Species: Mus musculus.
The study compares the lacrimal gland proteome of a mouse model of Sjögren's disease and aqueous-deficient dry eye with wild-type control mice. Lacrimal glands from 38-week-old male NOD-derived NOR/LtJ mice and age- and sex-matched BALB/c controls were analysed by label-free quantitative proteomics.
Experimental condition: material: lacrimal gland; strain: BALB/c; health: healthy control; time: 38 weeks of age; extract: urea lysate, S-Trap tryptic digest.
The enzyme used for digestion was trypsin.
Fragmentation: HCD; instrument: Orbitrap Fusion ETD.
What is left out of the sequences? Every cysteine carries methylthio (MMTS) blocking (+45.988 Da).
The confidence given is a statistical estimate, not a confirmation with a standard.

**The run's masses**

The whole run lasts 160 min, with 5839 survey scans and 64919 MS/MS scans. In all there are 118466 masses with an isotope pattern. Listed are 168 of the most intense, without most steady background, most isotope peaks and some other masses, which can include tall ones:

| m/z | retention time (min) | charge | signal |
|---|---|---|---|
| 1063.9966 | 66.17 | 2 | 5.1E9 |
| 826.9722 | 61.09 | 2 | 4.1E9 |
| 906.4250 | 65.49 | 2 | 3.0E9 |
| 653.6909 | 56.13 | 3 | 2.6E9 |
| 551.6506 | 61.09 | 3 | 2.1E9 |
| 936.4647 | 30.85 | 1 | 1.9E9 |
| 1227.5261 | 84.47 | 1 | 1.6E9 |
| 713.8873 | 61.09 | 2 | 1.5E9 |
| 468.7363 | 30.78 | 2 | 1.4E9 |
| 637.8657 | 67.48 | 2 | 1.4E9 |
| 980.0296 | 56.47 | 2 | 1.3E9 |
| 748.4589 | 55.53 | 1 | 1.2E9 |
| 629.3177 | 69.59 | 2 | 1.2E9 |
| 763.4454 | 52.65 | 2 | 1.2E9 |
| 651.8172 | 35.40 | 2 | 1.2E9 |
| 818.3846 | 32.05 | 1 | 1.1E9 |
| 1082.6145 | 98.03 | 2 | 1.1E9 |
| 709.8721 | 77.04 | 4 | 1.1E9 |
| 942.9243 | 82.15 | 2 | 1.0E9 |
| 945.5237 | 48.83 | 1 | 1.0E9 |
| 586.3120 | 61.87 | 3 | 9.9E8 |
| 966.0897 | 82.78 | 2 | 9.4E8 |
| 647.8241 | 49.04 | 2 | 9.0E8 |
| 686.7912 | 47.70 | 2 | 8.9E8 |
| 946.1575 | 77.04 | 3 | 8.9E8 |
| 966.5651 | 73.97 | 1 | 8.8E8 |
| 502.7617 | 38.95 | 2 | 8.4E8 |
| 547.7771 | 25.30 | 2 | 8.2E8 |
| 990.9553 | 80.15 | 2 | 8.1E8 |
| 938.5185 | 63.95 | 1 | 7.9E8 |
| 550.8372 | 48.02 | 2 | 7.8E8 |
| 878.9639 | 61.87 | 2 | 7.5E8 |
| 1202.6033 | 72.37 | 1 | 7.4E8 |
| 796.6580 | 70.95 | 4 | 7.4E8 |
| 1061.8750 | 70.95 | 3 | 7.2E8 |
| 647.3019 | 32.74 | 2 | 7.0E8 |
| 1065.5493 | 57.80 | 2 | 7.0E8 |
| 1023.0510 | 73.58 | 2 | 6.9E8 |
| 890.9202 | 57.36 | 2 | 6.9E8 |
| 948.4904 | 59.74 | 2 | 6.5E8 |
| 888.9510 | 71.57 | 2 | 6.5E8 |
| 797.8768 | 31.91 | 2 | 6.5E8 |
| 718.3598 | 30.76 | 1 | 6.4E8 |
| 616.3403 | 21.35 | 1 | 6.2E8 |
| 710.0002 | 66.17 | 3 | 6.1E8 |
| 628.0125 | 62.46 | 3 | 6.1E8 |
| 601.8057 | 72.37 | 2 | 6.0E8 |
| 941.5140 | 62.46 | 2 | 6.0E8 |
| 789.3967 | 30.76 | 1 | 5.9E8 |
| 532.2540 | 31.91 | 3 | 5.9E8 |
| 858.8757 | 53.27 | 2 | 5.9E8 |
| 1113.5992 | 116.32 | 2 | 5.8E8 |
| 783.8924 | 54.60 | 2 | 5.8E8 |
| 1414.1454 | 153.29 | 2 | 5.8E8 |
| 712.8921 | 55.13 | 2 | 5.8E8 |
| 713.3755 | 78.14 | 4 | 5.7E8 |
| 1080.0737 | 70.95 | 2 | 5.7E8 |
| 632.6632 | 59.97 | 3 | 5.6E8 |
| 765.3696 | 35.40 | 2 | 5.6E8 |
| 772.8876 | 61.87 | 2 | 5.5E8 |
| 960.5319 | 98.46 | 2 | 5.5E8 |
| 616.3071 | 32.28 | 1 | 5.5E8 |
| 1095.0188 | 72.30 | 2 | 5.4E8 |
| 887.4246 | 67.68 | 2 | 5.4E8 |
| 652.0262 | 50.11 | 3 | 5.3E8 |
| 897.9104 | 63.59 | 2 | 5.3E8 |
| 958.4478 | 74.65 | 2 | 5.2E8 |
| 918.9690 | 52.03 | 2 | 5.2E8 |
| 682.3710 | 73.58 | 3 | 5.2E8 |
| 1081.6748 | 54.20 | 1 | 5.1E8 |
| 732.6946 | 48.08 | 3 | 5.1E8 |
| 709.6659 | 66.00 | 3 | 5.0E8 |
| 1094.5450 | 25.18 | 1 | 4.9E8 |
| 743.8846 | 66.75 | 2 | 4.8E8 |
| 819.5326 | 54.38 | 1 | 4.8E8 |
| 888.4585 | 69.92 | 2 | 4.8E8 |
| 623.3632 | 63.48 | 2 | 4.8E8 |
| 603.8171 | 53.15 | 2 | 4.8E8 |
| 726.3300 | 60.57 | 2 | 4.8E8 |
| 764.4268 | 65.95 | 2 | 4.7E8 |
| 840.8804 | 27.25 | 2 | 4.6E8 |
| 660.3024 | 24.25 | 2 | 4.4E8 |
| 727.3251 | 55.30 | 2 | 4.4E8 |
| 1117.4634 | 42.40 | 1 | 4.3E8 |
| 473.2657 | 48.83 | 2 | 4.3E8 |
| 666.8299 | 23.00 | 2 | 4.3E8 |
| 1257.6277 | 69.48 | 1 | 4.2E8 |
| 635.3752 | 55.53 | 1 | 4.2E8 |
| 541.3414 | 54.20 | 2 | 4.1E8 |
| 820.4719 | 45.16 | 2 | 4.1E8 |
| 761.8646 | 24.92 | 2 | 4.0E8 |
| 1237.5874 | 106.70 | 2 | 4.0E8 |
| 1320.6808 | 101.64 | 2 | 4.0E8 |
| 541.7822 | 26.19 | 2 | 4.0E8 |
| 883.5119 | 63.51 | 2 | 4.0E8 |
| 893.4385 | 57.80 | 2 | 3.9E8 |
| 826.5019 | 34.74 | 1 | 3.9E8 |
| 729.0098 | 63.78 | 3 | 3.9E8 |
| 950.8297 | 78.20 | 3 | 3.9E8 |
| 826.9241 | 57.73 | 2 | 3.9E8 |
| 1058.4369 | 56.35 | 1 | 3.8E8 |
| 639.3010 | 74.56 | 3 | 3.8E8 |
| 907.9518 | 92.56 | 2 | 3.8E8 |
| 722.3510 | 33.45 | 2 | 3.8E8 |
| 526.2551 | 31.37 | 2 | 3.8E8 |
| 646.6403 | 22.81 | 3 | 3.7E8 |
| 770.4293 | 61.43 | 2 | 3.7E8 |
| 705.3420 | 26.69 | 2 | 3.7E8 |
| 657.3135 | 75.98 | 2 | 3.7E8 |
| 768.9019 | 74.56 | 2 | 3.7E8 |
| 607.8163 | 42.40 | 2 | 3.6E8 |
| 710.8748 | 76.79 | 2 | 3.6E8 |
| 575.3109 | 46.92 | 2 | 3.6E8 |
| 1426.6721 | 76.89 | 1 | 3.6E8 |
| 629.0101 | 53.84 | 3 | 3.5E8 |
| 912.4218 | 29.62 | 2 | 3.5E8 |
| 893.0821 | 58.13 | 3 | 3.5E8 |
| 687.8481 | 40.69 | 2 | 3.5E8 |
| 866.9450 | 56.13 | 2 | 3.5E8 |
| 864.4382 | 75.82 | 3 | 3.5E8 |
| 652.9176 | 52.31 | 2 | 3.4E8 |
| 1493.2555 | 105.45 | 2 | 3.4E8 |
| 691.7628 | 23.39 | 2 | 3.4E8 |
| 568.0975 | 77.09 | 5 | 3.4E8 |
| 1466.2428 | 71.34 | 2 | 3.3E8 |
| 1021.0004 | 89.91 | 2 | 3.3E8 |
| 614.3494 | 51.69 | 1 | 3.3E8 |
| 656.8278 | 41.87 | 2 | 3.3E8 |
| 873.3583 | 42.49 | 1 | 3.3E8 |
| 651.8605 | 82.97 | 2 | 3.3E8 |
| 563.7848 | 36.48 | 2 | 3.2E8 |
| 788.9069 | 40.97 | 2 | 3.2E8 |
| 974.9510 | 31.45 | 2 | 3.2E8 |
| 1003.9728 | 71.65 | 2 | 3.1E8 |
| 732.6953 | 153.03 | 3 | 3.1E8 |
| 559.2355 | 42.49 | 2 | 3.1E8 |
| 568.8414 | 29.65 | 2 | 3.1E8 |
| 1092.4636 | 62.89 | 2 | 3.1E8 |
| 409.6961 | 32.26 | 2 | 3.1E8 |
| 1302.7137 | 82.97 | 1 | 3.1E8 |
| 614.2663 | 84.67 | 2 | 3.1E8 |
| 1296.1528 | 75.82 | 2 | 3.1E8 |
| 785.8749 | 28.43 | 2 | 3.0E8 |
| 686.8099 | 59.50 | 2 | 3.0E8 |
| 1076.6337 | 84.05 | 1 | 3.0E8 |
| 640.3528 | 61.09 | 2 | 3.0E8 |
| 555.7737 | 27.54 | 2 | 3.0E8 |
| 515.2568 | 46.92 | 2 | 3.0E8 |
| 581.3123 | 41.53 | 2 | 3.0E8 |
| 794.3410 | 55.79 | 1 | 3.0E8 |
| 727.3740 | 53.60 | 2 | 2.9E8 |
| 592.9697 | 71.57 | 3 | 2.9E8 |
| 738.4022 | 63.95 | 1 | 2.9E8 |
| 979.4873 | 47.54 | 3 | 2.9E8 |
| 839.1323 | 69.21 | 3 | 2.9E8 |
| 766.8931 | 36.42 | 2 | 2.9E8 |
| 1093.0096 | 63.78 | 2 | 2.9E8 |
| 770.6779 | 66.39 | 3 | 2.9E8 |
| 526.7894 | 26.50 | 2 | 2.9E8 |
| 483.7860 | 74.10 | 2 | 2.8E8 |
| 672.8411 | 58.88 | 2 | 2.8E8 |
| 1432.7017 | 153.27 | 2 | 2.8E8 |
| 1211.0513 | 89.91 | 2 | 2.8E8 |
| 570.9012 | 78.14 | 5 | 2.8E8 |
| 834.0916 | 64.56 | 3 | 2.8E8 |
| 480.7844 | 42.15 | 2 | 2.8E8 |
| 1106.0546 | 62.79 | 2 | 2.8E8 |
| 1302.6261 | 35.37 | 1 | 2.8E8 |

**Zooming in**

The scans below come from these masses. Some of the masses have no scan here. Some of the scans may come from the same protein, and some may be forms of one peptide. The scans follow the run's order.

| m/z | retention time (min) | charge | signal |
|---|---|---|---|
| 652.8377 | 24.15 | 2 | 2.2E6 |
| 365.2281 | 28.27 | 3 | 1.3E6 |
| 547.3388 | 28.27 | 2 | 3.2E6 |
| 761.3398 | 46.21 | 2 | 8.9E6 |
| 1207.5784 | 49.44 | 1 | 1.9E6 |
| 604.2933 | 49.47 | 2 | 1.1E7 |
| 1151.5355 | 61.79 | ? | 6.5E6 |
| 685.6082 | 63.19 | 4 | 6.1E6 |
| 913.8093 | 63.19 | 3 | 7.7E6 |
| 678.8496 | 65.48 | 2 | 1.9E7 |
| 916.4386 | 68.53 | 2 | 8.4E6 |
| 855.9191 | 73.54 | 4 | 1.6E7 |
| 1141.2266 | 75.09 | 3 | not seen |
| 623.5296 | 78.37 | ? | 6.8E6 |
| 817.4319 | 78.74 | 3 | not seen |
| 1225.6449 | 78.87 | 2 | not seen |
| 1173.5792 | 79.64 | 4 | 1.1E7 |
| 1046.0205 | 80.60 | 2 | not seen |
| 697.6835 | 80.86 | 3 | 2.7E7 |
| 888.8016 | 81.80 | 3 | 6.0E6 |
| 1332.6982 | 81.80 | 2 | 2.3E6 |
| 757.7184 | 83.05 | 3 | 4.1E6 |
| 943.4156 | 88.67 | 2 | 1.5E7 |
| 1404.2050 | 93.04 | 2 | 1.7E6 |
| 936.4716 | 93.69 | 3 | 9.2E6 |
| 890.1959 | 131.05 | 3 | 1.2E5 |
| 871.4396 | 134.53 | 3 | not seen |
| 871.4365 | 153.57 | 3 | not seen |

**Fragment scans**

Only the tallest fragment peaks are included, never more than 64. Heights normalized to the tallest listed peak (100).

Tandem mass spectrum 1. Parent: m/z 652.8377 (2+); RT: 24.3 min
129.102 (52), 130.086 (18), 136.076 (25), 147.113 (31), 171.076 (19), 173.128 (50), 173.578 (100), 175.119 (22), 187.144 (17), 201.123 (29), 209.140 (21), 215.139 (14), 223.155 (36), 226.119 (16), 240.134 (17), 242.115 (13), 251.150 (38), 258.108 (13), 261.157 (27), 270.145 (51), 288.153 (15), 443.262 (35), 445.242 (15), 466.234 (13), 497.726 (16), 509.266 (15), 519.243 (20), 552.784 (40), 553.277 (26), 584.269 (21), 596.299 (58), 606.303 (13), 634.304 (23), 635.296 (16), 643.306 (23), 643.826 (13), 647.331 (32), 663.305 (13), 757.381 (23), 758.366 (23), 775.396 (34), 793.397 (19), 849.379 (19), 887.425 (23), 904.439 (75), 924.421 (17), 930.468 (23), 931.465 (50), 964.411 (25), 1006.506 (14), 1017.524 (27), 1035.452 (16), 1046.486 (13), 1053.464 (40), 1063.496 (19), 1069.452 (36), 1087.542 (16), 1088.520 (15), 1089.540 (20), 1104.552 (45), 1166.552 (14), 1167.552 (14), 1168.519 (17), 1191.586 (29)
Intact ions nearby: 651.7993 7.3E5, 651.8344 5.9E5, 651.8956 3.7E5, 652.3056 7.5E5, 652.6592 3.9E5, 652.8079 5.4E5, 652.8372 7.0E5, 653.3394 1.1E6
Match: ISSIEQKEENK
Estimated confidence: 0.99
Source protein: 14-3-3 protein epsilon (Ywhae, P62259)
Peak identities:
129.10 → y1-H2O
130.09 → y1-NH3
147.11 → y1
173.13 → a2
201.12 → b2
258.11 → internal EQ
261.16 → y2
270.15 → b3-H2O
288.15 → b3
509.27 → y8²⁺
519.24 → y4
552.78 → y9²⁺
596.30 → y10²⁺
643.83 → p-H2O²⁺
647.33 → y5
757.38 → y6-H2O
758.37 → y6-NH3
775.40 → y6
887.43 → y7-NH3
904.44 → y7
1017.52 → y8
1087.54 → y9-NH3
1104.55 → y9
1191.59 → y10

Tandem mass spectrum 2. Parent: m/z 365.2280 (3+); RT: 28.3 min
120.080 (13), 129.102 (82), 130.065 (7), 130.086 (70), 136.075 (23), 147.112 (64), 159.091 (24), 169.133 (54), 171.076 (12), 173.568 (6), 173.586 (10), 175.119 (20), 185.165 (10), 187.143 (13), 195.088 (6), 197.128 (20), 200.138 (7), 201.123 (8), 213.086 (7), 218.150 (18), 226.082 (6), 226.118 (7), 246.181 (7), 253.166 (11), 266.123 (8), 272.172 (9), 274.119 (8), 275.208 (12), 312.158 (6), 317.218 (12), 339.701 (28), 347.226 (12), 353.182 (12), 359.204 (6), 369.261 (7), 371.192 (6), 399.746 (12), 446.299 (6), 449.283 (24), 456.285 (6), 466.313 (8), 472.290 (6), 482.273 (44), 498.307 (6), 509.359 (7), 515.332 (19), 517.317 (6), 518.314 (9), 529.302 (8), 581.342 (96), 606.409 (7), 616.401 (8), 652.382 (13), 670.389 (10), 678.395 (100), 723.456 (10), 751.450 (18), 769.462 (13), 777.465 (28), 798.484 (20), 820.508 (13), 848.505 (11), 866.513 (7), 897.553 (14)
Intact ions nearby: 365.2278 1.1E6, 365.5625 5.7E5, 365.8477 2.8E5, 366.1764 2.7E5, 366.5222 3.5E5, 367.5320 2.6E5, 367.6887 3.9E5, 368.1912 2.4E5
Match: VPVIRPDVAK
Estimated confidence: 0.99
Source protein: Propionyl-CoA carboxylase alpha chain, mitochondrial (Pcca, Q91ZA3)
Peak identities:
129.10 → y1-H2O
130.09 → y1-NH3
147.11 → y1
169.13 → a2
197.13 → b2
200.14 → y2-H2O
201.12 → y2-NH3
218.15 → y2
312.16 → internal PDV
317.22 → y3
369.26 → internal VIR
399.75 → y7²⁺
449.28 → y8²⁺
466.31 → internal PVIR
482.27 → internal IRPD
529.30 → y5
678.40 → internal PVIRPD
777.47 → b7
798.48 → y7
897.55 → y8

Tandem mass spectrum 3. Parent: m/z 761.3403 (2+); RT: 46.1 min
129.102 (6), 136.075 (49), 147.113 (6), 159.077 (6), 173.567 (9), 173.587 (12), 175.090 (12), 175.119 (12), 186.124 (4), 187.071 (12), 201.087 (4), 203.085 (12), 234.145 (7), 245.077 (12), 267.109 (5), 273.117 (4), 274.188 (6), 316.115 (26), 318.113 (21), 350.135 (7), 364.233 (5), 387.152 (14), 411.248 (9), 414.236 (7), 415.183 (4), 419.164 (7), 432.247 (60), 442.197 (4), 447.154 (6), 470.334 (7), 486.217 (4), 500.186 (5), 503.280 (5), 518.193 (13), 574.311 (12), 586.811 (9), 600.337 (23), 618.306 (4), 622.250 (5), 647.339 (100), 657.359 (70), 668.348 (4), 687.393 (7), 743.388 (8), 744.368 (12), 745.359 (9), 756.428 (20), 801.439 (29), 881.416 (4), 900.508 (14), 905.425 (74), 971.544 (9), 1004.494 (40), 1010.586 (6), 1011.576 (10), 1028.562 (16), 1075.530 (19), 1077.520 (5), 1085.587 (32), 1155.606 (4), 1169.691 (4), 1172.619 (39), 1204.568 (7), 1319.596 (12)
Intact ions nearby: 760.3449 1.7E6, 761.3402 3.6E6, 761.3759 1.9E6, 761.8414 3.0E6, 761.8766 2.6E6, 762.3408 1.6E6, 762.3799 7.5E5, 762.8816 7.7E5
Match: MADEAVCVGPAPTSK
Estimated confidence: 0.99
Source protein: Propionyl-CoA carboxylase alpha chain, mitochondrial (Pcca, Q91ZA3)
Peak identities:
129.10 → y1-H2O
147.11 → y1
175.09 → a2
201.09 → internal EA
203.09 → b2
234.15 → y2
245.08 → internal DE
316.12 → internal ADE
318.11 → b3
387.15 → internal ADEA
414.24 → y4-H2O
415.18 → internal DEAV
419.16 → a4
432.25 → y4
447.15 → b4
500.19 → b5-H2O
503.28 → y5
518.19 → b5
600.34 → y6
657.36 → y7
756.43 → y8
905.43 → y9
1004.49 → y10
1075.53 → y11
1204.57 → y12
1319.60 → y13
Looks chimeric with: DAYSGGAVNLYHVR (2+, m/z 761.37): y1 175.12, b2 187.07, y2 274.19, b3 350.14, y3 411.25, y4 574.31, b7 622.25, y5 687.39, y6 801.44, y7 900.51, y8 971.54, y9 1028.56, y10 1085.59, y11 1172.62

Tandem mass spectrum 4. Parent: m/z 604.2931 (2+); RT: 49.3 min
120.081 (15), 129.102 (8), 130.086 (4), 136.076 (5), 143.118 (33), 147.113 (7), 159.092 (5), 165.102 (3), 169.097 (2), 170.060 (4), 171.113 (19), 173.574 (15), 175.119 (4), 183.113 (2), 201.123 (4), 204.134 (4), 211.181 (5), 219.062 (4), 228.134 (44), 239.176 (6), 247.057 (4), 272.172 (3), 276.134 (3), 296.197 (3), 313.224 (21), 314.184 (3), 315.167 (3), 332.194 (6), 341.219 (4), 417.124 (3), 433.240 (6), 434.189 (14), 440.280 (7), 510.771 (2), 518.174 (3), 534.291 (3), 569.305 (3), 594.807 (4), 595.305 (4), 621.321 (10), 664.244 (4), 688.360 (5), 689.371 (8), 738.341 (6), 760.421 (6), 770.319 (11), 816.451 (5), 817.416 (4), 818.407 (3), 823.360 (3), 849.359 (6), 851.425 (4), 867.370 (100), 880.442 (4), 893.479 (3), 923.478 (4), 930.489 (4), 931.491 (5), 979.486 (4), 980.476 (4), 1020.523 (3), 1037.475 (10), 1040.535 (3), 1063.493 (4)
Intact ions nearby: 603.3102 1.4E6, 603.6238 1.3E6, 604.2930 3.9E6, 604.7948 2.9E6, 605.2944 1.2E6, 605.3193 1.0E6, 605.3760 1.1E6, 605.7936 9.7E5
Match: GIGLPCSTTQGK
Estimated confidence: 0.99
Source protein: Alpha-mannosidase 2 (Man2a1, P27046)
Peak identities:
129.10 → y1-H2O
130.09 → y1-NH3
143.12 → a2
147.11 → y1
171.11 → b2
204.13 → y2
219.06 → internal PC-CO
228.13 → b3
247.06 → internal PC
313.22 → a4
314.18 → y3-H2O
315.17 → y3-NH3
332.19 → y3
341.22 → b4
433.24 → y4
434.19 → y8²⁺
534.29 → y5
621.32 → y6
664.24 → internal PCSTTQ
770.32 → y7
849.36 → y8-H2O
867.37 → y8
1037.48 → y10

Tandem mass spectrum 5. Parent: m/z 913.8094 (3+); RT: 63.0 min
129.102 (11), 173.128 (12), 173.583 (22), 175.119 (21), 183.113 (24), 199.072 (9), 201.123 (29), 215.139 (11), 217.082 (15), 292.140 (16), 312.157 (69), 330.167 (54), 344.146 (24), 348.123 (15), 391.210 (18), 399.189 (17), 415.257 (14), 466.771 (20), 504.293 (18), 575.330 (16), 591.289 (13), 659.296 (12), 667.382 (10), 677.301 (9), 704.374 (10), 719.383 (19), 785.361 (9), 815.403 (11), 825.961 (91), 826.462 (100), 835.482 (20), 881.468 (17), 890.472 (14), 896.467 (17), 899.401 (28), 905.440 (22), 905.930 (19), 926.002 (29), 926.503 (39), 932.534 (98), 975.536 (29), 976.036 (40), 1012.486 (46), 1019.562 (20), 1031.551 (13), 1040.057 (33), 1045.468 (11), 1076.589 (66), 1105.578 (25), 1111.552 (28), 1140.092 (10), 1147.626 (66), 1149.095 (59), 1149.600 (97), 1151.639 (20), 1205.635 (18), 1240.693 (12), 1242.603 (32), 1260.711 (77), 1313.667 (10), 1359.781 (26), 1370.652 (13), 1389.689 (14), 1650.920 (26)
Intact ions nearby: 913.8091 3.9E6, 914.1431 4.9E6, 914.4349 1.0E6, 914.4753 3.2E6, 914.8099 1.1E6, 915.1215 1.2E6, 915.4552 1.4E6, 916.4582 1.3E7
Match: ISEISMEVAEPGHVLAGSPPAHLIER
Estimated confidence: 0.99
Source protein: Laminin subunit alpha-2 (Lama2, Q60675)
Peak identities:
173.13 → a2
175.12 → y1
183.11 → b2-H2O
199.07 → internal SE-H2O
201.12 → b2
217.08 → internal SE
292.14 → internal PGH
312.16 → b3-H2O
330.17 → b3
348.12 → internal SME
391.21 → internal PGHV
466.77 → y8²⁺
504.29 → internal PGHVL
575.33 → internal PGHVLA
825.96 → y16²⁺
826.46 → y16²⁺+i
835.48 → y7
926.00 → y18²⁺
926.50 → y18²⁺+i
932.53 → y8
975.54 → y19²⁺
976.04 → y19²⁺+i
1019.56 → y9
1031.55 → y20-NH3²⁺
1040.06 → y20²⁺
1076.59 → y10
1105.58 → y21²⁺
1140.09 → y22-H2O²⁺
1147.63 → y11
1149.10 → y22²⁺
1149.60 → y22²⁺+i
1205.64 → y23²⁺
1260.71 → y12
1313.67 → y25²⁺
1359.78 → y13
1650.92 → y16

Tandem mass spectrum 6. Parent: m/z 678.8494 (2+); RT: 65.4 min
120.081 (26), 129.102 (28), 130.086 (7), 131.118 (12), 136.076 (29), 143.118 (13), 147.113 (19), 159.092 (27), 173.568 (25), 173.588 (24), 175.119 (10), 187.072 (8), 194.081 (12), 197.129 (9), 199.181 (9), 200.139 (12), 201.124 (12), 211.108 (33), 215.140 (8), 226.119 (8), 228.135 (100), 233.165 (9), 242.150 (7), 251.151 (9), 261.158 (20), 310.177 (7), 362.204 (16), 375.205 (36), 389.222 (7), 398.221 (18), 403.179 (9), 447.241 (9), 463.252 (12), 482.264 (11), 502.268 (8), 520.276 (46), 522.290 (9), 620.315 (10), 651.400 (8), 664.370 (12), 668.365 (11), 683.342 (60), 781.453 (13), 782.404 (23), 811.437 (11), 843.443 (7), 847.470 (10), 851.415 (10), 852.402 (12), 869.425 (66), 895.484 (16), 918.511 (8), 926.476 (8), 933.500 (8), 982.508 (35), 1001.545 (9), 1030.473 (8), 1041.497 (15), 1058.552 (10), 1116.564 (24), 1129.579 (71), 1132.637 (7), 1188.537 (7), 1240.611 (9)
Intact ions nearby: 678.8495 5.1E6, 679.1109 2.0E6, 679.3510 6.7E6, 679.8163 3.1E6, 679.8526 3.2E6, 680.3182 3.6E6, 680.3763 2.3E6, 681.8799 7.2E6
Match: VQFLWYGTTNK
Estimated confidence: 0.99
Source protein: Alpha-mannosidase 2 (Man2a1, P27046)
Peak identities:
120.08 → immonium F
129.10 → y1-H2O
130.09 → y1-NH3
136.08 → immonium Y
147.11 → y1
159.09 → immonium W
200.14 → a2
211.11 → b2-NH3
228.14 → b2
261.16 → y2
362.20 → y3
375.21 → b3
389.22 → internal QFL
447.24 → internal FLW
463.25 → y4
502.27 → y5-H2O
520.28 → y5
620.32 → y10-H2O²⁺
683.34 → y6
851.42 → y7-H2O
852.40 → y7-NH3
869.43 → y7
982.51 → y8
1129.58 → y9
1240.61 → y10-NH3
Looks chimeric with: AVM[Oxidation]DDFAAFVEK (2+, m/z 679.82): y6 664.37, y7 811.44, y9 1041.50, y10 1188.54

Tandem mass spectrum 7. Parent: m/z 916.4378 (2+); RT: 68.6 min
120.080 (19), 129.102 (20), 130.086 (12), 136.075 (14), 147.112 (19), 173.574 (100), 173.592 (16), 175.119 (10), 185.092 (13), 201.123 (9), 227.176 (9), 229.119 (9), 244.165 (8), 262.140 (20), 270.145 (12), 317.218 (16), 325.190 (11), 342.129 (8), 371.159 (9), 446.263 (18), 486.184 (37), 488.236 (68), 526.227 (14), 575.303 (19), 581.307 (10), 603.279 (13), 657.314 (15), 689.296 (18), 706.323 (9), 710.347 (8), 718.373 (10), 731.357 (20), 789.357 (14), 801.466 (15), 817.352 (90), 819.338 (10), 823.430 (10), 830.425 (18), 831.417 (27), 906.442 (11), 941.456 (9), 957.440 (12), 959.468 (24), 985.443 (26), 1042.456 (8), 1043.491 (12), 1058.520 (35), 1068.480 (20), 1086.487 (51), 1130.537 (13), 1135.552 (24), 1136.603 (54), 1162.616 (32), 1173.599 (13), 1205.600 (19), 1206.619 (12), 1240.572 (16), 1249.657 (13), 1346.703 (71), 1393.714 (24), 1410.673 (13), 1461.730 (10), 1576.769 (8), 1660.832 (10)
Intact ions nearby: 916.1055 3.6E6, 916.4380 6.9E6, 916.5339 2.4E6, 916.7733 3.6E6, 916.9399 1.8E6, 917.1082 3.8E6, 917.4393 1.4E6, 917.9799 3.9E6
Match: PSADDPSPELLEFTSAR
Estimated confidence: 0.99
Source protein: Laminin subunit alpha-2 (Lama2, Q60675)
Peak identities:
120.08 → immonium F
175.12 → y1
185.09 → b2
371.16 → b4
486.18 → b5
581.31 → y5
710.35 → y6
731.36 → y13²⁺
823.43 → y7
1162.62 → y10
1249.66 → y11
1346.70 → y12
1461.73 → y13
1576.77 → y14

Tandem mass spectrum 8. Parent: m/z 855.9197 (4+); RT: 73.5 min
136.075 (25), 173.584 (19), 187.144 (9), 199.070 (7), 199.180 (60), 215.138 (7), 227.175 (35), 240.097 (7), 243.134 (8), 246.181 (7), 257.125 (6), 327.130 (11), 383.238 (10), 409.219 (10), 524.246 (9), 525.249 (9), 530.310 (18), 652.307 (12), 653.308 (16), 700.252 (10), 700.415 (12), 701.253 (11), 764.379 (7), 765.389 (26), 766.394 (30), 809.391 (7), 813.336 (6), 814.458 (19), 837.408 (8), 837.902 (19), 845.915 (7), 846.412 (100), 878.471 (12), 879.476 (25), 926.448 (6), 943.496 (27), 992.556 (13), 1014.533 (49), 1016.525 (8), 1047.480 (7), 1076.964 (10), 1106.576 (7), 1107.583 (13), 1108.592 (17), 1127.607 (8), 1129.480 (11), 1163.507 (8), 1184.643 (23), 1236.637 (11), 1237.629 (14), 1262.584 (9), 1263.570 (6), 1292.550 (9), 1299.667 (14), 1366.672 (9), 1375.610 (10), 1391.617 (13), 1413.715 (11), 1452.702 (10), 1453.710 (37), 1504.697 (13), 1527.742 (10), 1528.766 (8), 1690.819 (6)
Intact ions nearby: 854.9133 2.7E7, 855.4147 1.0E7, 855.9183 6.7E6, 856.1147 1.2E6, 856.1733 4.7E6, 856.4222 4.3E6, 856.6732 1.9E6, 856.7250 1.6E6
Match: ILESQSSSSHLADYVLYNNDGLAENGIFHVK
Estimated confidence: 0.99
Source protein: Alpha-mannosidase 2 (Man2a1, P27046)
Peak identities:
136.08 → immonium Y
199.18 → a2
215.14 → y5³⁺
227.18 → b2
246.18 → y2
383.24 → y3
530.31 → y4
700.42 → y6
764.38 → y14²⁺
809.39 → b15²⁺
814.46 → y7
837.41 → y15-NH3²⁺
845.92 → y15²⁺
943.50 → y8
1014.53 → y9
1127.61 → y10
1184.64 → y11
1299.67 → y12
1413.72 → y13
1527.74 → y14
1690.82 → y15
Looks chimeric with: QQSEEDLLLQDFSR (2+, m/z 854.41): b2 257.13, y3 409.22, y4 524.25, y5 652.31, y6 765.39, y7 878.47, y9 1106.58

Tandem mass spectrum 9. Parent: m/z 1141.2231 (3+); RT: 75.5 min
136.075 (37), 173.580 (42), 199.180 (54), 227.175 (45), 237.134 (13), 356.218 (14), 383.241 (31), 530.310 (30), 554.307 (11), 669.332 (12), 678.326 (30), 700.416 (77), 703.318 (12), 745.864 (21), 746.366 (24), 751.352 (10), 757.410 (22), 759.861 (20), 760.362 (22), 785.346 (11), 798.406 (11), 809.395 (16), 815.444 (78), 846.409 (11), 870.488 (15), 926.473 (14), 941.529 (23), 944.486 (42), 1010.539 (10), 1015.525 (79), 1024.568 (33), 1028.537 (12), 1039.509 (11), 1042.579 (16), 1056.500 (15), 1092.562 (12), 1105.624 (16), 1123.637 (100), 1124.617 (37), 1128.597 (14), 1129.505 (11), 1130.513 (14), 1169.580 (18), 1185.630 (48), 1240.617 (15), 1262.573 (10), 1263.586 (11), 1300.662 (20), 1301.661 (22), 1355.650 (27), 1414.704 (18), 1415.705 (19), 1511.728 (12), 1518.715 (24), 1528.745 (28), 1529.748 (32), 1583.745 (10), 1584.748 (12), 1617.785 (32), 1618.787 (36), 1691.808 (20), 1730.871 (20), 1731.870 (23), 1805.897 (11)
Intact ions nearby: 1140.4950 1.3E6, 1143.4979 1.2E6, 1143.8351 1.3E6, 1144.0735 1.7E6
Relative to scan 8, the neutral mass is about 1.00 Da heavier. Recurring here: scan 8's b2, b15²⁺, y3, y4 and y6. Shifted by that mass: scan 8's y7 to 815.44, y8 to 944.49, y9 to 1015.53, y11 to 1185.63, y12 to 1300.66.
Match: ILESQSSSSHLADYVLYNNDGLAEN[Deamidated]GIFHVK
Estimated confidence: 0.99
Source protein: Alpha-mannosidase 2 (Man2a1, P27046)
Peak identities:
136.08 → immonium Y
199.18 → a2
227.18 → b2
237.13 → internal HV
356.22 → b3
383.24 → y3
530.31 → y4
678.33 → b13²⁺
700.42 → y6
751.35 → b14-NH3²⁺
759.86 → b14²⁺
760.36 → b14²⁺+i
809.40 → b15²⁺
815.44 → y7
846.41 → y15²⁺
926.47 → y8-H2O
944.49 → y8
1015.53 → y9
1056.50 → b10
1169.58 → b11
1185.63 → y11
1240.62 → b12
1300.66 → y12
1301.66 → y12+i
1355.65 → b13
1414.70 → y13
1415.71 → y13+i
1511.73 → y14-NH3
1518.72 → b14
1528.75 → y14
1529.75 → y14+i
1617.79 → b15
1618.79 → b15+i
1691.81 → y15
1730.87 → b16
1731.87 → b16+i

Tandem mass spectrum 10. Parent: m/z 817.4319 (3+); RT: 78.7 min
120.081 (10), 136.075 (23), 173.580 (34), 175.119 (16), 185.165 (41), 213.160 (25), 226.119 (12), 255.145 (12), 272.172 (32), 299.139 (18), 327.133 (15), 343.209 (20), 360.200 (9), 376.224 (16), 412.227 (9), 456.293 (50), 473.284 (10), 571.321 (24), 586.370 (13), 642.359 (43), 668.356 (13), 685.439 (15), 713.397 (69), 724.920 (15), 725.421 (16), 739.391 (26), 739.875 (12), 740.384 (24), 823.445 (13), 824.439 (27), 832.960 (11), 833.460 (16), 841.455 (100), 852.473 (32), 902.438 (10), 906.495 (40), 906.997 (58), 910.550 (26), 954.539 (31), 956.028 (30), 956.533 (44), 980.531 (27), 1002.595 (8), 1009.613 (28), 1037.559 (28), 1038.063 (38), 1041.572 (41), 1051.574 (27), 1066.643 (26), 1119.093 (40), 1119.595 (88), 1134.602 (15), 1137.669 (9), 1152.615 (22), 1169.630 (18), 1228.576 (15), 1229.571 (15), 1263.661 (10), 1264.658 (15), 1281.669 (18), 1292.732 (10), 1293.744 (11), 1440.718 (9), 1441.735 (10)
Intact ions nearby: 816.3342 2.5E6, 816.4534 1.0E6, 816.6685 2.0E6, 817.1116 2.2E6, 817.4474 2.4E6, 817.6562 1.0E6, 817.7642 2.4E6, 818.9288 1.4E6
Match: LGNVFHAIQATEQSIQAADLAPR
Estimated confidence: 0.99
Source protein: Peroxisomal membrane protein 11A (Pex11a, Q9Z211)
Peak identities:
120.08 → immonium F
175.12 → y1
255.15 → y2-NH3
272.17 → y2
343.21 → y3
412.23 → y8-H2O²⁺
456.29 → y4
571.32 → y5
642.36 → y6
668.36 → b6
713.40 → y7
739.39 → b7
739.88 → b14-H2O²⁺
823.45 → y8-H2O
824.44 → y8-NH3
841.46 → y8
852.47 → b8
954.54 → y9
980.53 → b9
1041.57 → y10
1051.57 → b10
1134.60 → b11-H2O
1152.62 → b11
1169.63 → y11
1263.66 → b12-H2O
1264.66 → b12-H2O+i
1281.67 → b12
Looks chimeric with: VIYYVFTDRPADVPQVILGAGR (3+, m/z 817.11): b2 213.16, y4 360.20, b3 376.22, y5 473.28, y6 586.37, y7 685.44, y9 910.55, y10 1009.61, y13 1292.73, b12 1440.72

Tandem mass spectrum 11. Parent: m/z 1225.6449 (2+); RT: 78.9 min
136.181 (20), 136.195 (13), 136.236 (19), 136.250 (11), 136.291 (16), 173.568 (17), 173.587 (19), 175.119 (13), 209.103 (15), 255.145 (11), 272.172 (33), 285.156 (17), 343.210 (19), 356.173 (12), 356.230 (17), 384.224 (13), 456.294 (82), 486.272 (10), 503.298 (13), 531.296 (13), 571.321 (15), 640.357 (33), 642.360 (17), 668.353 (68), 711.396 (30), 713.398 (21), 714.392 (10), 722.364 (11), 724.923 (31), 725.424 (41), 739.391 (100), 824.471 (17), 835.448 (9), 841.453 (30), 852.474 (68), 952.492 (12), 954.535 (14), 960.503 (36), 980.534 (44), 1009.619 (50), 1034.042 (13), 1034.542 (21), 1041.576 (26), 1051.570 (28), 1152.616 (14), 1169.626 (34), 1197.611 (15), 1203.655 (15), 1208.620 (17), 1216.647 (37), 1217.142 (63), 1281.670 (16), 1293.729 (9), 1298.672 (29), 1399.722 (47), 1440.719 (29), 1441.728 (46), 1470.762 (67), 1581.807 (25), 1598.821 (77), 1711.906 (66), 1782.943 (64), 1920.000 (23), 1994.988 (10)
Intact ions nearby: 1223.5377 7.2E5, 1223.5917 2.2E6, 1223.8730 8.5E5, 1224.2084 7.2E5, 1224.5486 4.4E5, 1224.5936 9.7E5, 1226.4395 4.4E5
The same neutral mass as scan 10, in a different charge state and at about the same time. The peaks in common include that scan's y4, y5, y6, y7, y8, y9, y10 and y11.
Match: LGNVFHAIQATEQSIQAADLAPR
Estimated confidence: 0.99
Source protein: Peroxisomal membrane protein 11A (Pex11a, Q9Z211)
Peak identities:
175.12 → y1
209.10 → internal HA
255.15 → y2-NH3
272.17 → y2
285.16 → b3
343.21 → y3
356.17 → internal FHA
356.23 → a4
384.22 → b4
456.29 → y4
503.30 → a5
531.30 → b5
571.32 → y5
640.36 → a6
642.36 → y6
668.35 → b6
711.40 → a7
713.40 → y7
722.36 → b7-NH3
739.39 → b7
835.45 → b8-NH3
841.45 → y8
852.47 → b8
954.54 → y9
960.50 → y18²⁺
980.53 → b9
1034.04 → y19²⁺
1034.54 → b10-NH3
1041.58 → y10
1051.57 → b10
1152.62 → b11
1169.63 → y11
1216.65 → p-H2O²⁺
1217.14 → p-NH3²⁺
1281.67 → b12
1298.67 → y12
1399.72 → y13
1470.76 → y14
1581.81 → y15-NH3
1598.82 → y15
1711.91 → y16
1782.94 → y17
1920.00 → y18
1994.99 → b19

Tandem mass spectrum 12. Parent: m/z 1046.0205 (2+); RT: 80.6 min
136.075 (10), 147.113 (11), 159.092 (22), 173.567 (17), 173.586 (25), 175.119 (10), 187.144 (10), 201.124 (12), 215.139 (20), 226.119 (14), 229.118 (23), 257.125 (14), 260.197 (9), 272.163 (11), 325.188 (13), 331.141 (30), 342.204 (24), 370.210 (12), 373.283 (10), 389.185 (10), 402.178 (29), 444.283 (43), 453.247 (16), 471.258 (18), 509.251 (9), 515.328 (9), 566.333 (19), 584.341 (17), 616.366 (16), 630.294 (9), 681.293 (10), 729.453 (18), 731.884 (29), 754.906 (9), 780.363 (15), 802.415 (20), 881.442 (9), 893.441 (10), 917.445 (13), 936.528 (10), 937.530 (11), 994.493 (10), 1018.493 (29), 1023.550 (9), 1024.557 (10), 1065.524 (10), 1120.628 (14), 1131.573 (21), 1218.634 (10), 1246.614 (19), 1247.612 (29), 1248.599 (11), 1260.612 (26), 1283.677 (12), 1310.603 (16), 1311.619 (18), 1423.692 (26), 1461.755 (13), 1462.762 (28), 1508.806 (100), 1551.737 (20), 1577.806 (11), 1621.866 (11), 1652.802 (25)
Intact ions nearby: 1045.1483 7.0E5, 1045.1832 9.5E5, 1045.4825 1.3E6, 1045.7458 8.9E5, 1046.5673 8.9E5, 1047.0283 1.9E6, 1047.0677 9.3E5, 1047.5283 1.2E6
Match: SGWAIDPFGHSPTMAYLLK
Estimated confidence: 0.90
Source protein: Alpha-mannosidase 2 (Man2a1, P27046)
Peak identities:
136.08 → immonium Y
147.11 → y1
159.09 → immonium W
260.20 → y2
331.14 → b3
373.28 → y3
402.18 → b4
630.29 → b6
936.53 → y8
937.53 → y8+i
1023.55 → y9
1024.56 → y9+i
1461.76 → y13
Looks chimeric with: TLGAQLPQYYEVLTAPISK (2+, m/z 1046.57): b2 215.14, b3 272.16, y4 444.28, b5 471.26, b6 584.34, y6 616.37, y7 729.45, y10 1120.63, y13 1508.81

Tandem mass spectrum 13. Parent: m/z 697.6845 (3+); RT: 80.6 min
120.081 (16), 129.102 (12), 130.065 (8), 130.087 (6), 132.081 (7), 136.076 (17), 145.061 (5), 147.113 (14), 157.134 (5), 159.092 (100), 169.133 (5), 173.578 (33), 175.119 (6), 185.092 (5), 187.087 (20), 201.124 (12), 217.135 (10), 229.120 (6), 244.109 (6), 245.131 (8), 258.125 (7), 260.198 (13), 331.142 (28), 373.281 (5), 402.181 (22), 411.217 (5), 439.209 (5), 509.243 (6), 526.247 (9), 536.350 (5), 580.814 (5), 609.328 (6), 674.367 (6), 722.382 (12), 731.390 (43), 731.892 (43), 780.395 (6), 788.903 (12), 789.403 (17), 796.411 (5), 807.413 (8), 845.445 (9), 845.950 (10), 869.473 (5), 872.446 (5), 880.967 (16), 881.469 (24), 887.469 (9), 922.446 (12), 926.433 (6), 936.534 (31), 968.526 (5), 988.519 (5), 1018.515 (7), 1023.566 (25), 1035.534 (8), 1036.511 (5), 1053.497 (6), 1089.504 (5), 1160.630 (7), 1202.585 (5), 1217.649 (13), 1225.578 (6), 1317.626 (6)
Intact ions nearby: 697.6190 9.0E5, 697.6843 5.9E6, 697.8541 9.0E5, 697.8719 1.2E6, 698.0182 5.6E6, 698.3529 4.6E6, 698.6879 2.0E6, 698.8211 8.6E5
The same neutral mass as scan 12, in a different charge state and at about the same time. Recurring here: scan 12's b3, b4, y1, y2, y3, y8 and y9.
Match: SGWAIDPFGHSPTMAYLLK
Estimated confidence: 0.99
Source protein: Alpha-mannosidase 2 (Man2a1, P27046)
Peak identities:
120.08 → immonium F
129.10 → y1-H2O
130.09 → y1-NH3
136.08 → immonium Y
145.06 → b2
147.11 → y1
159.09 → immonium W
185.09 → internal SP
201.12 → internal ID-CO
217.14 → internal PF-CO
229.12 → internal ID
244.11 → internal GW
245.13 → internal PF
258.13 → internal WA
260.20 → y2
331.14 → b3
373.28 → y3
402.18 → b4
526.25 → internal PFGHS
536.35 → y4
580.81 → y10²⁺
609.33 → y11²⁺
722.38 → y13-H2O²⁺
731.39 → y13²⁺
731.89 → y13²⁺+i
780.40 → y14-NH3²⁺
788.90 → y14²⁺
789.40 → y14²⁺+i
845.45 → y15²⁺
845.95 → y15²⁺+i
872.45 → y16-NH3²⁺
880.97 → y16²⁺
881.47 → y16²⁺+i
936.53 → y8
1023.57 → y9
1160.63 → y10
1217.65 → y11

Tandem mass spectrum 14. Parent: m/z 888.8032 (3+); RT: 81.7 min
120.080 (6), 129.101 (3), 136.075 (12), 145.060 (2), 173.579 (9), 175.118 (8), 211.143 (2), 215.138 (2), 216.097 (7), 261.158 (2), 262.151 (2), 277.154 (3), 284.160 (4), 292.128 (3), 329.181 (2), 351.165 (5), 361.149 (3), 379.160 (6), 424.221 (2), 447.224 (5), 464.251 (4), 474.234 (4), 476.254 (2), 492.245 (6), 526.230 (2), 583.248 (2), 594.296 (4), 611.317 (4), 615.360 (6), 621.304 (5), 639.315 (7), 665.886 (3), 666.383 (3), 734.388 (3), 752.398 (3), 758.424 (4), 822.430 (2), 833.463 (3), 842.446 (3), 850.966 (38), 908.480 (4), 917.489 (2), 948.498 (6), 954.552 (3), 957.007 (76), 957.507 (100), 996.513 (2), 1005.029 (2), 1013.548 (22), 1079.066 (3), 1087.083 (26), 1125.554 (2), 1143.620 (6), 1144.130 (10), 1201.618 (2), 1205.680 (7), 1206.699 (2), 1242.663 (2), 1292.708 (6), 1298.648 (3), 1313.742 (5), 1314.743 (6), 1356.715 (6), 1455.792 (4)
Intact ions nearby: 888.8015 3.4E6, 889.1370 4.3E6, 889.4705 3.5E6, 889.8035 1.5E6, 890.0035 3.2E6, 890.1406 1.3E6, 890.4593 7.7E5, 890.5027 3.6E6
Match: SGAYLFLPDGQGQPYVSLRPPFVR
Estimated confidence: 0.99
Source protein: Alpha-mannosidase 2 (Man2a1, P27046)
Peak identities:
120.08 → immonium F
136.08 → immonium Y
145.06 → b2
175.12 → y1
211.14 → internal LP
216.10 → b3
261.16 → internal LF
277.15 → internal YL
292.13 → internal GAY
351.17 → a4
361.15 → b4-H2O
379.16 → b4
424.22 → internal YLF
447.22 → internal PYVS
464.25 → a5
474.23 → b5-H2O
492.25 → b5
583.25 → internal PDGQGQ
611.32 → a6
615.36 → y5
621.30 → b6-H2O
639.32 → b6
665.89 → y11²⁺
666.38 → y11²⁺+i
734.39 → b7-H2O
752.40 → b7
758.42 → y13²⁺
842.45 → y15-NH3²⁺
850.97 → y15²⁺
908.48 → y16²⁺
948.50 → y17-NH3²⁺
954.55 → y8-NH3
957.01 → y17²⁺
957.51 → y17²⁺+i
1005.03 → y18-NH3²⁺
1013.55 → y18²⁺
1087.08 → y19²⁺
1143.62 → y20²⁺
1144.13 → y20²⁺+i
1313.74 → y11-NH3
1314.74 → y11-NH3+i

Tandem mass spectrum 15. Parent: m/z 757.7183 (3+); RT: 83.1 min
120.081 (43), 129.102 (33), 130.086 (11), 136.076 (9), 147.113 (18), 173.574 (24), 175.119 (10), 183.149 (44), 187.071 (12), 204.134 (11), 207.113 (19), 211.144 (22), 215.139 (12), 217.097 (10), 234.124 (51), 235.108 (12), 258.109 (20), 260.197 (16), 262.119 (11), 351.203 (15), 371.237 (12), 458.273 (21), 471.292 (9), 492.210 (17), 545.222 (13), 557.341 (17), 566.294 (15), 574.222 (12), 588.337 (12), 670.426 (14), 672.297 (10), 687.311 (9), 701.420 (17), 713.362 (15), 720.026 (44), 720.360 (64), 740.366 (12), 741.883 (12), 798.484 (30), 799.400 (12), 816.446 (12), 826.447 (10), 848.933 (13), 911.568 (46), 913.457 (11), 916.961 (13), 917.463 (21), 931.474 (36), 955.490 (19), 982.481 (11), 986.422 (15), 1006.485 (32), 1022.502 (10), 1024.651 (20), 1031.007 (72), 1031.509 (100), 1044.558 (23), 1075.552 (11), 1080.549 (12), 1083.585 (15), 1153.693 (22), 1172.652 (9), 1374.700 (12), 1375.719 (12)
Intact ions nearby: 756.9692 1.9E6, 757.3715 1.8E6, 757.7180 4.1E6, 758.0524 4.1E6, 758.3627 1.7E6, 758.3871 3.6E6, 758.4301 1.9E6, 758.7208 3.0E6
Match: LPPMSEELSDKIDDLAQEIK
Estimated confidence: 0.99
Source protein: Laminin subunit alpha-2 (Lama2, Q60675)
Peak identities:
129.10 → y1-H2O
130.09 → y1-NH3
147.11 → y1
183.15 → a2
211.14 → b2
260.20 → y2
574.22 → internal PMSEE
588.34 → y5
701.42 → y6
720.03 → y19³⁺
720.36 → y19³⁺+i
816.45 → y7
913.46 → y8-H2O
916.96 → y16²⁺
917.46 → y16²⁺+i
931.47 → y8
982.48 → y17²⁺
1006.49 → b18²⁺
1022.50 → y18-NH3²⁺
1031.01 → y18²⁺
1031.51 → y18²⁺+i
1044.56 → y9
1172.65 → y10
1374.70 → y12

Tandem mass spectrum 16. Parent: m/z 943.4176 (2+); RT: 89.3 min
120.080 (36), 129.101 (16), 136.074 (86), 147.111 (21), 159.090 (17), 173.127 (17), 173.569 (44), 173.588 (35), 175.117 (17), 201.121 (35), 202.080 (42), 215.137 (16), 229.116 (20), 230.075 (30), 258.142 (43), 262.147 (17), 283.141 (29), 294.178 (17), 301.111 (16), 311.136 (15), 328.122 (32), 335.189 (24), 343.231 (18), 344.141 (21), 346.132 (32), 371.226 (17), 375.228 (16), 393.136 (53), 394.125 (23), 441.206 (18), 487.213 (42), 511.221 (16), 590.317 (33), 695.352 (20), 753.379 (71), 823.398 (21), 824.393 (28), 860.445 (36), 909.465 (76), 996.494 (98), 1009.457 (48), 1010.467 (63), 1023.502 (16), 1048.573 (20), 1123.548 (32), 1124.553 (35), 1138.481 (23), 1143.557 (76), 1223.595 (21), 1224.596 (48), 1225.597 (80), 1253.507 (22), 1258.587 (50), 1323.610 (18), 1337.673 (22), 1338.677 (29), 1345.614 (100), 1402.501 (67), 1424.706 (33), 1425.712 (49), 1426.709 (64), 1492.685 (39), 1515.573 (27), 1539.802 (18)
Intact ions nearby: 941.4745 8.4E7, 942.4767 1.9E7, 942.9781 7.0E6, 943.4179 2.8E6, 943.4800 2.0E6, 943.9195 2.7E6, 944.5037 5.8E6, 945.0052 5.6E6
Match: SLGLICDECPIGYTGPR
Estimated confidence: 0.99
Source protein: Laminin subunit alpha-2 (Lama2, Q60675)
Peak identities:
136.07 → immonium Y
173.13 → a2
175.12 → y1
201.12 → b2
258.14 → b3
343.23 → a4
371.23 → b4
860.45 → y8
1009.46 → y9
1138.48 → y10
1253.51 → y11
1402.50 → y12
1515.57 → y13

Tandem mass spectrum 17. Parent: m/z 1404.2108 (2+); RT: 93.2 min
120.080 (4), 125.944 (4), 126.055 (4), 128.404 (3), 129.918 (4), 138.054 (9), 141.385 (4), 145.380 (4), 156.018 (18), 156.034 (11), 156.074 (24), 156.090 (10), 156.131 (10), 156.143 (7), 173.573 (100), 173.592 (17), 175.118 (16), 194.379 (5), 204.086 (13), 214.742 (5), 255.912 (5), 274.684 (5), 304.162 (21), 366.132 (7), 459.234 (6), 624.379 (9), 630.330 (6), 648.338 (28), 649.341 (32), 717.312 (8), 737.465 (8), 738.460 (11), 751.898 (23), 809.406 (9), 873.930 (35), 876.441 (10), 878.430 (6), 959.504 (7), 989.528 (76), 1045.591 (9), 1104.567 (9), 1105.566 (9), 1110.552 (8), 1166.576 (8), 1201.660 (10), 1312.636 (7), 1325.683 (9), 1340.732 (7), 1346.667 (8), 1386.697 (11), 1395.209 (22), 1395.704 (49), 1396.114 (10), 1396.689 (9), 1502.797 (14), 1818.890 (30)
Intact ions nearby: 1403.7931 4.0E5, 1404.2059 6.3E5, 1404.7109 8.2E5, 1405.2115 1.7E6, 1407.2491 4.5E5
Match: IAGSFLPFLDEDRLEDLGVSSLEER
Estimated confidence: 0.90
Source protein: Deoxynucleoside triphosphate triphosphohydrolase SAMHD1 (Samhd1, Q60710)
Peak identities:
120.08 → immonium F
175.12 → y1
304.16 → y2
717.31 → internal PFLDED
751.90 → y13²⁺
809.41 → y14²⁺
873.93 → y15²⁺
876.44 → y8
989.53 → y9
1104.57 → y10
1105.57 → y10+i
1166.58 → y20²⁺
1346.67 → y12
1395.21 → p-H2O²⁺
1395.70 → p-NH3²⁺
1502.80 → y13
1818.89 → b16

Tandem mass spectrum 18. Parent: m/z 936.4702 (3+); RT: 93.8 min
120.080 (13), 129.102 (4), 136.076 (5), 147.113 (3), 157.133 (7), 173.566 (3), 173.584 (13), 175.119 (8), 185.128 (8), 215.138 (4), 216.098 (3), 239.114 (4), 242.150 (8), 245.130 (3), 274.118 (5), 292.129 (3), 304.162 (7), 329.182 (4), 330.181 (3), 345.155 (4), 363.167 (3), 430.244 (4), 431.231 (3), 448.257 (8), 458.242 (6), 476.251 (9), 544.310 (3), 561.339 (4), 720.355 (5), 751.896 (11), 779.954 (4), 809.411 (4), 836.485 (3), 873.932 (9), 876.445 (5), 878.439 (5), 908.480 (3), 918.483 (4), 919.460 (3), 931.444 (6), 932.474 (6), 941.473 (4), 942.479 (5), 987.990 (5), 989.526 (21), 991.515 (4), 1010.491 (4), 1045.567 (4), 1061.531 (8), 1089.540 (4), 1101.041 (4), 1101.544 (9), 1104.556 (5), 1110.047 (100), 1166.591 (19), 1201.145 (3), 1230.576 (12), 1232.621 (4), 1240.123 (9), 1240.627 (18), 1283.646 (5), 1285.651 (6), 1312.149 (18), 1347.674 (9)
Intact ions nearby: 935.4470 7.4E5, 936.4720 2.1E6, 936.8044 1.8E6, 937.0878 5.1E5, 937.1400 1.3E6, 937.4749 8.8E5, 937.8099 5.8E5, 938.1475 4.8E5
The same neutral mass as scan 17, at another charge. The peaks in common include that scan's y2, y8, y9, y10, y13²⁺, y14²⁺, y15²⁺ and y20²⁺.
Match: IAGSFLPFLDEDRLEDLGVSSLEER
Estimated confidence: 0.99
Source protein: Deoxynucleoside triphosphate triphosphohydrolase SAMHD1 (Samhd1, Q60710)
Peak identities:
120.08 → immonium F
157.13 → a2
175.12 → y1
185.13 → b2
216.10 → internal AGS
242.15 → b3
245.13 → internal PF
274.12 → internal GSF-H2O
292.13 → internal GSF
304.16 → y2
329.18 → b4
363.17 → internal AGSF
448.26 → a5
458.24 → b5-H2O
476.25 → b5
720.36 → y6
751.90 → y13²⁺
809.41 → y14²⁺
873.93 → y15²⁺
876.45 → y8
931.44 → y16²⁺
987.99 → y17²⁺
989.53 → y9
1101.04 → y19-H2O²⁺
1101.54 → y19-NH3²⁺
1104.56 → y10
1110.05 → y19²⁺
1166.59 → y20²⁺
1240.12 → y21²⁺
1240.63 → y21²⁺+i
1283.65 → y22²⁺
1312.15 → y23²⁺
1347.67 → y24²⁺

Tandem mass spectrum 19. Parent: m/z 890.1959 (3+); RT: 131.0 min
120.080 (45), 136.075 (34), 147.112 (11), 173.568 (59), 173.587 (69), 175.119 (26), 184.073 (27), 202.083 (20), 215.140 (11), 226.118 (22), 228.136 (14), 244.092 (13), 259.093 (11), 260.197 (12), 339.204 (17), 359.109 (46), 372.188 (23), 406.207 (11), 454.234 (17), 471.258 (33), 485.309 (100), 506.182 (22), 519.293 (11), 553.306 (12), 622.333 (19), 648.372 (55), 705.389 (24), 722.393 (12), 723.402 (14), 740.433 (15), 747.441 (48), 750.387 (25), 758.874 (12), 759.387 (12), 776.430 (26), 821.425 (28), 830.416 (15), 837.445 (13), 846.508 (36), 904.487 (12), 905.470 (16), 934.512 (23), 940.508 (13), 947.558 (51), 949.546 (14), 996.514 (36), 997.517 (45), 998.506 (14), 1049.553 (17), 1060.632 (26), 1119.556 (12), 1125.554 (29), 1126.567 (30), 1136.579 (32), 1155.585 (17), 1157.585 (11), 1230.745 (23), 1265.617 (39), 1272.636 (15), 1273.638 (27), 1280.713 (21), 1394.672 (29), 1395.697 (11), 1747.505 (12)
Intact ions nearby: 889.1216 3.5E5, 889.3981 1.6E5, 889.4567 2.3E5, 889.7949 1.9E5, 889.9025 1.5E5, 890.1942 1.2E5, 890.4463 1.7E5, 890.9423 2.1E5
Match: SNLGVVGLGGLISSLAGLLTVVYPQLK
Estimated confidence: 0.99
Source protein: Peroxisomal membrane protein 11A (Pex11a, Q9Z211)
Peak identities:
136.08 → immonium Y
147.11 → y1
184.07 → b2-H2O
202.08 → b2
228.14 → internal GLG
260.20 → y2
339.20 → internal PQL
372.19 → b4
454.23 → b5-NH3
471.26 → b5
485.31 → y4
648.37 → y5
723.40 → b8-NH3
740.43 → b8
747.44 → y6
837.45 → b10-NH3
846.51 → y7
947.56 → y8
949.55 → b11-H2O
1060.63 → y9
1230.75 → y11

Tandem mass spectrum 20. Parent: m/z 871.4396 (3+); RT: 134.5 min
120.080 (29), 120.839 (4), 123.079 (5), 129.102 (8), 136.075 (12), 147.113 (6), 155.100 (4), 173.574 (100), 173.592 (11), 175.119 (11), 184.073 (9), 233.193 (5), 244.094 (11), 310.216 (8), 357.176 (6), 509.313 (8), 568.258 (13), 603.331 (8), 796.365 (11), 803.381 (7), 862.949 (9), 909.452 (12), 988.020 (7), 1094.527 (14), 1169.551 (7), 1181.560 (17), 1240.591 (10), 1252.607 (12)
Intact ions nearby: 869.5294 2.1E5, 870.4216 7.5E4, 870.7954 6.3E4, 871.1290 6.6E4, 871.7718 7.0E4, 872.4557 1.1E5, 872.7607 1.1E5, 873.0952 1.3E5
Match: LTLLSAQSLGASSMASGQIEVFMDR
Estimated confidence: 0.90
Source protein: Alpha-mannosidase 2 (Man2a1, P27046)
Peak identities:
120.08 → immonium F
175.12 → y1
310.22 → b3-H2O
568.26 → y4
796.37 → y6
909.45 → y7
1094.53 → y9
1181.56 → y10
1252.61 → y11

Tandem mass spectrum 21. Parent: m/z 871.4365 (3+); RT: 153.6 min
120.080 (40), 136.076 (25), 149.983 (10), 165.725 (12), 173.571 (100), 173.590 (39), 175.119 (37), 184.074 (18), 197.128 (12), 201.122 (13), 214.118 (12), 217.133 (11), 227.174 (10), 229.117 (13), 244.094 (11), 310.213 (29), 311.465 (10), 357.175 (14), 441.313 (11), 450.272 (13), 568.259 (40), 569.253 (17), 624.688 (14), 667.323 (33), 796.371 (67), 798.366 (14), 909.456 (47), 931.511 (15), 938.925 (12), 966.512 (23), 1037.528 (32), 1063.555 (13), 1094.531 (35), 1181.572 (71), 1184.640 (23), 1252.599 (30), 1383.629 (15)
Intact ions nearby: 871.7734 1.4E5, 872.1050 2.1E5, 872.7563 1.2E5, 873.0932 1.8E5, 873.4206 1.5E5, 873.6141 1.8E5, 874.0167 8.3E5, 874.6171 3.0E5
The same precursor as scan 20, but 19 min later. Shared peaks include scan 20's y1, y4, y6, y7, y9, y10 and y11.
Match: LTLLSAQSLGASSMASGQIEVFMDR
Estimated confidence: 0.90
Source protein: Alpha-mannosidase 2 (Man2a1, P27046)
Peak identities:
120.08 → immonium F
175.12 → y1
197.13 → b2-H2O
310.21 → b3-H2O
441.31 → b4
568.26 → y4
667.32 → y5
796.37 → y6
909.46 → y7
1037.53 → y8
1094.53 → y9
1181.57 → y10
1252.60 → y11
1383.63 → y12

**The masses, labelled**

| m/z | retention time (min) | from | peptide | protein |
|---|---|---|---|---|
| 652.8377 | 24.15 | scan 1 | ISSIEQKEENK | Ywhae |
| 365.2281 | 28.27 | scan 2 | VPVIRPDVAK | Pcca |
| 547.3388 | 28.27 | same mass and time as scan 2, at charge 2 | VPVIRPDVAK | Pcca |
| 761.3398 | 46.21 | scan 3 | MADEAVCVGPAPTSK | Pcca |
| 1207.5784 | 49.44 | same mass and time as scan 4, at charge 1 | GIGLPCSTTQGK | Man2a1 |
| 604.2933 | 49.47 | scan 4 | GIGLPCSTTQGK | Man2a1 |
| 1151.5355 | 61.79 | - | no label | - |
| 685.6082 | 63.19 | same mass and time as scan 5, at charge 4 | ISEISMEVAEPGHVLAGSPPAHLIER | Lama2 |
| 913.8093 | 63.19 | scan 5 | ISEISMEVAEPGHVLAGSPPAHLIER | Lama2 |
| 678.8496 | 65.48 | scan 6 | VQFLWYGTTNK | Man2a1 |
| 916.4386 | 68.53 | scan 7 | PSADDPSPELLEFTSAR | Lama2 |
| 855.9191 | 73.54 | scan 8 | ILESQSSSSHLADYVLYNNDGLAENGIFHVK | Man2a1 |
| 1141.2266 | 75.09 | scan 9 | ILESQSSSSHLADYVLYNNDGLAEN[Deamidated]GIFHVK | Man2a1 |
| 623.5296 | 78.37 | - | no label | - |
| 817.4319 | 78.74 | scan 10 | LGNVFHAIQATEQSIQAADLAPR | Pex11a |
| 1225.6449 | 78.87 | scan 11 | LGNVFHAIQATEQSIQAADLAPR | Pex11a |
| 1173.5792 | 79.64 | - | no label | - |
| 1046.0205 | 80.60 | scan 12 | SGWAIDPFGHSPTMAYLLK | Man2a1 |
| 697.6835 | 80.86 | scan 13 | SGWAIDPFGHSPTMAYLLK | Man2a1 |
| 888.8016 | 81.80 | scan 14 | SGAYLFLPDGQGQPYVSLRPPFVR | Man2a1 |
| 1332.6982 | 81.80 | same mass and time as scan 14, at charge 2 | SGAYLFLPDGQGQPYVSLRPPFVR | Man2a1 |
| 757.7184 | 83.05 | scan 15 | LPPMSEELSDKIDDLAQEIK | Lama2 |
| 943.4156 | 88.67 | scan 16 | SLGLICDECPIGYTGPR | Lama2 |
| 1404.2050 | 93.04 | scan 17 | IAGSFLPFLDEDRLEDLGVSSLEER | Samhd1 |
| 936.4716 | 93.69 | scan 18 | IAGSFLPFLDEDRLEDLGVSSLEER | Samhd1 |
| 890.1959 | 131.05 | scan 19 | SNLGVVGLGGLISSLAGLLTVVYPQLK | Pex11a |
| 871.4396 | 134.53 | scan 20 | LTLLSAQSLGASSMASGQIEVFMDR | Man2a1 |
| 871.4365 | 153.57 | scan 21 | LTLLSAQSLGASSMASGQIEVFMDR | Man2a1 |

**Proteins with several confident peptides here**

- Scans 2 and 3: 2 peptides of Propionyl-CoA carboxylase alpha chain, mitochondrial (Pcca, Q91ZA3). These scans cover residues 101-115 and 545-554 of its 724 residues.
- Scans 4, 6, 8, 9, 12, 13, 14, 20 and 21: 6 peptides of Alpha-mannosidase 2 (Man2a1, P27046). These scans cover residues 283-301, 720-750, 792-802, 806-829, 933-957 and 1087-1098 of its 1150 residues.
- Scans 5, 7, 15 and 16: 4 peptides of Laminin subunit alpha-2 (Lama2, Q60675). These scans cover residues 219-235, 823-839, 1350-1375 and 1859-1878 of its 3118 residues.
- Scans 10, 11 and 19: 2 peptides of Peroxisomal membrane protein 11A (Pex11a, Q9Z211). These scans cover residues 61-83 and 216-242 of its 246 residues.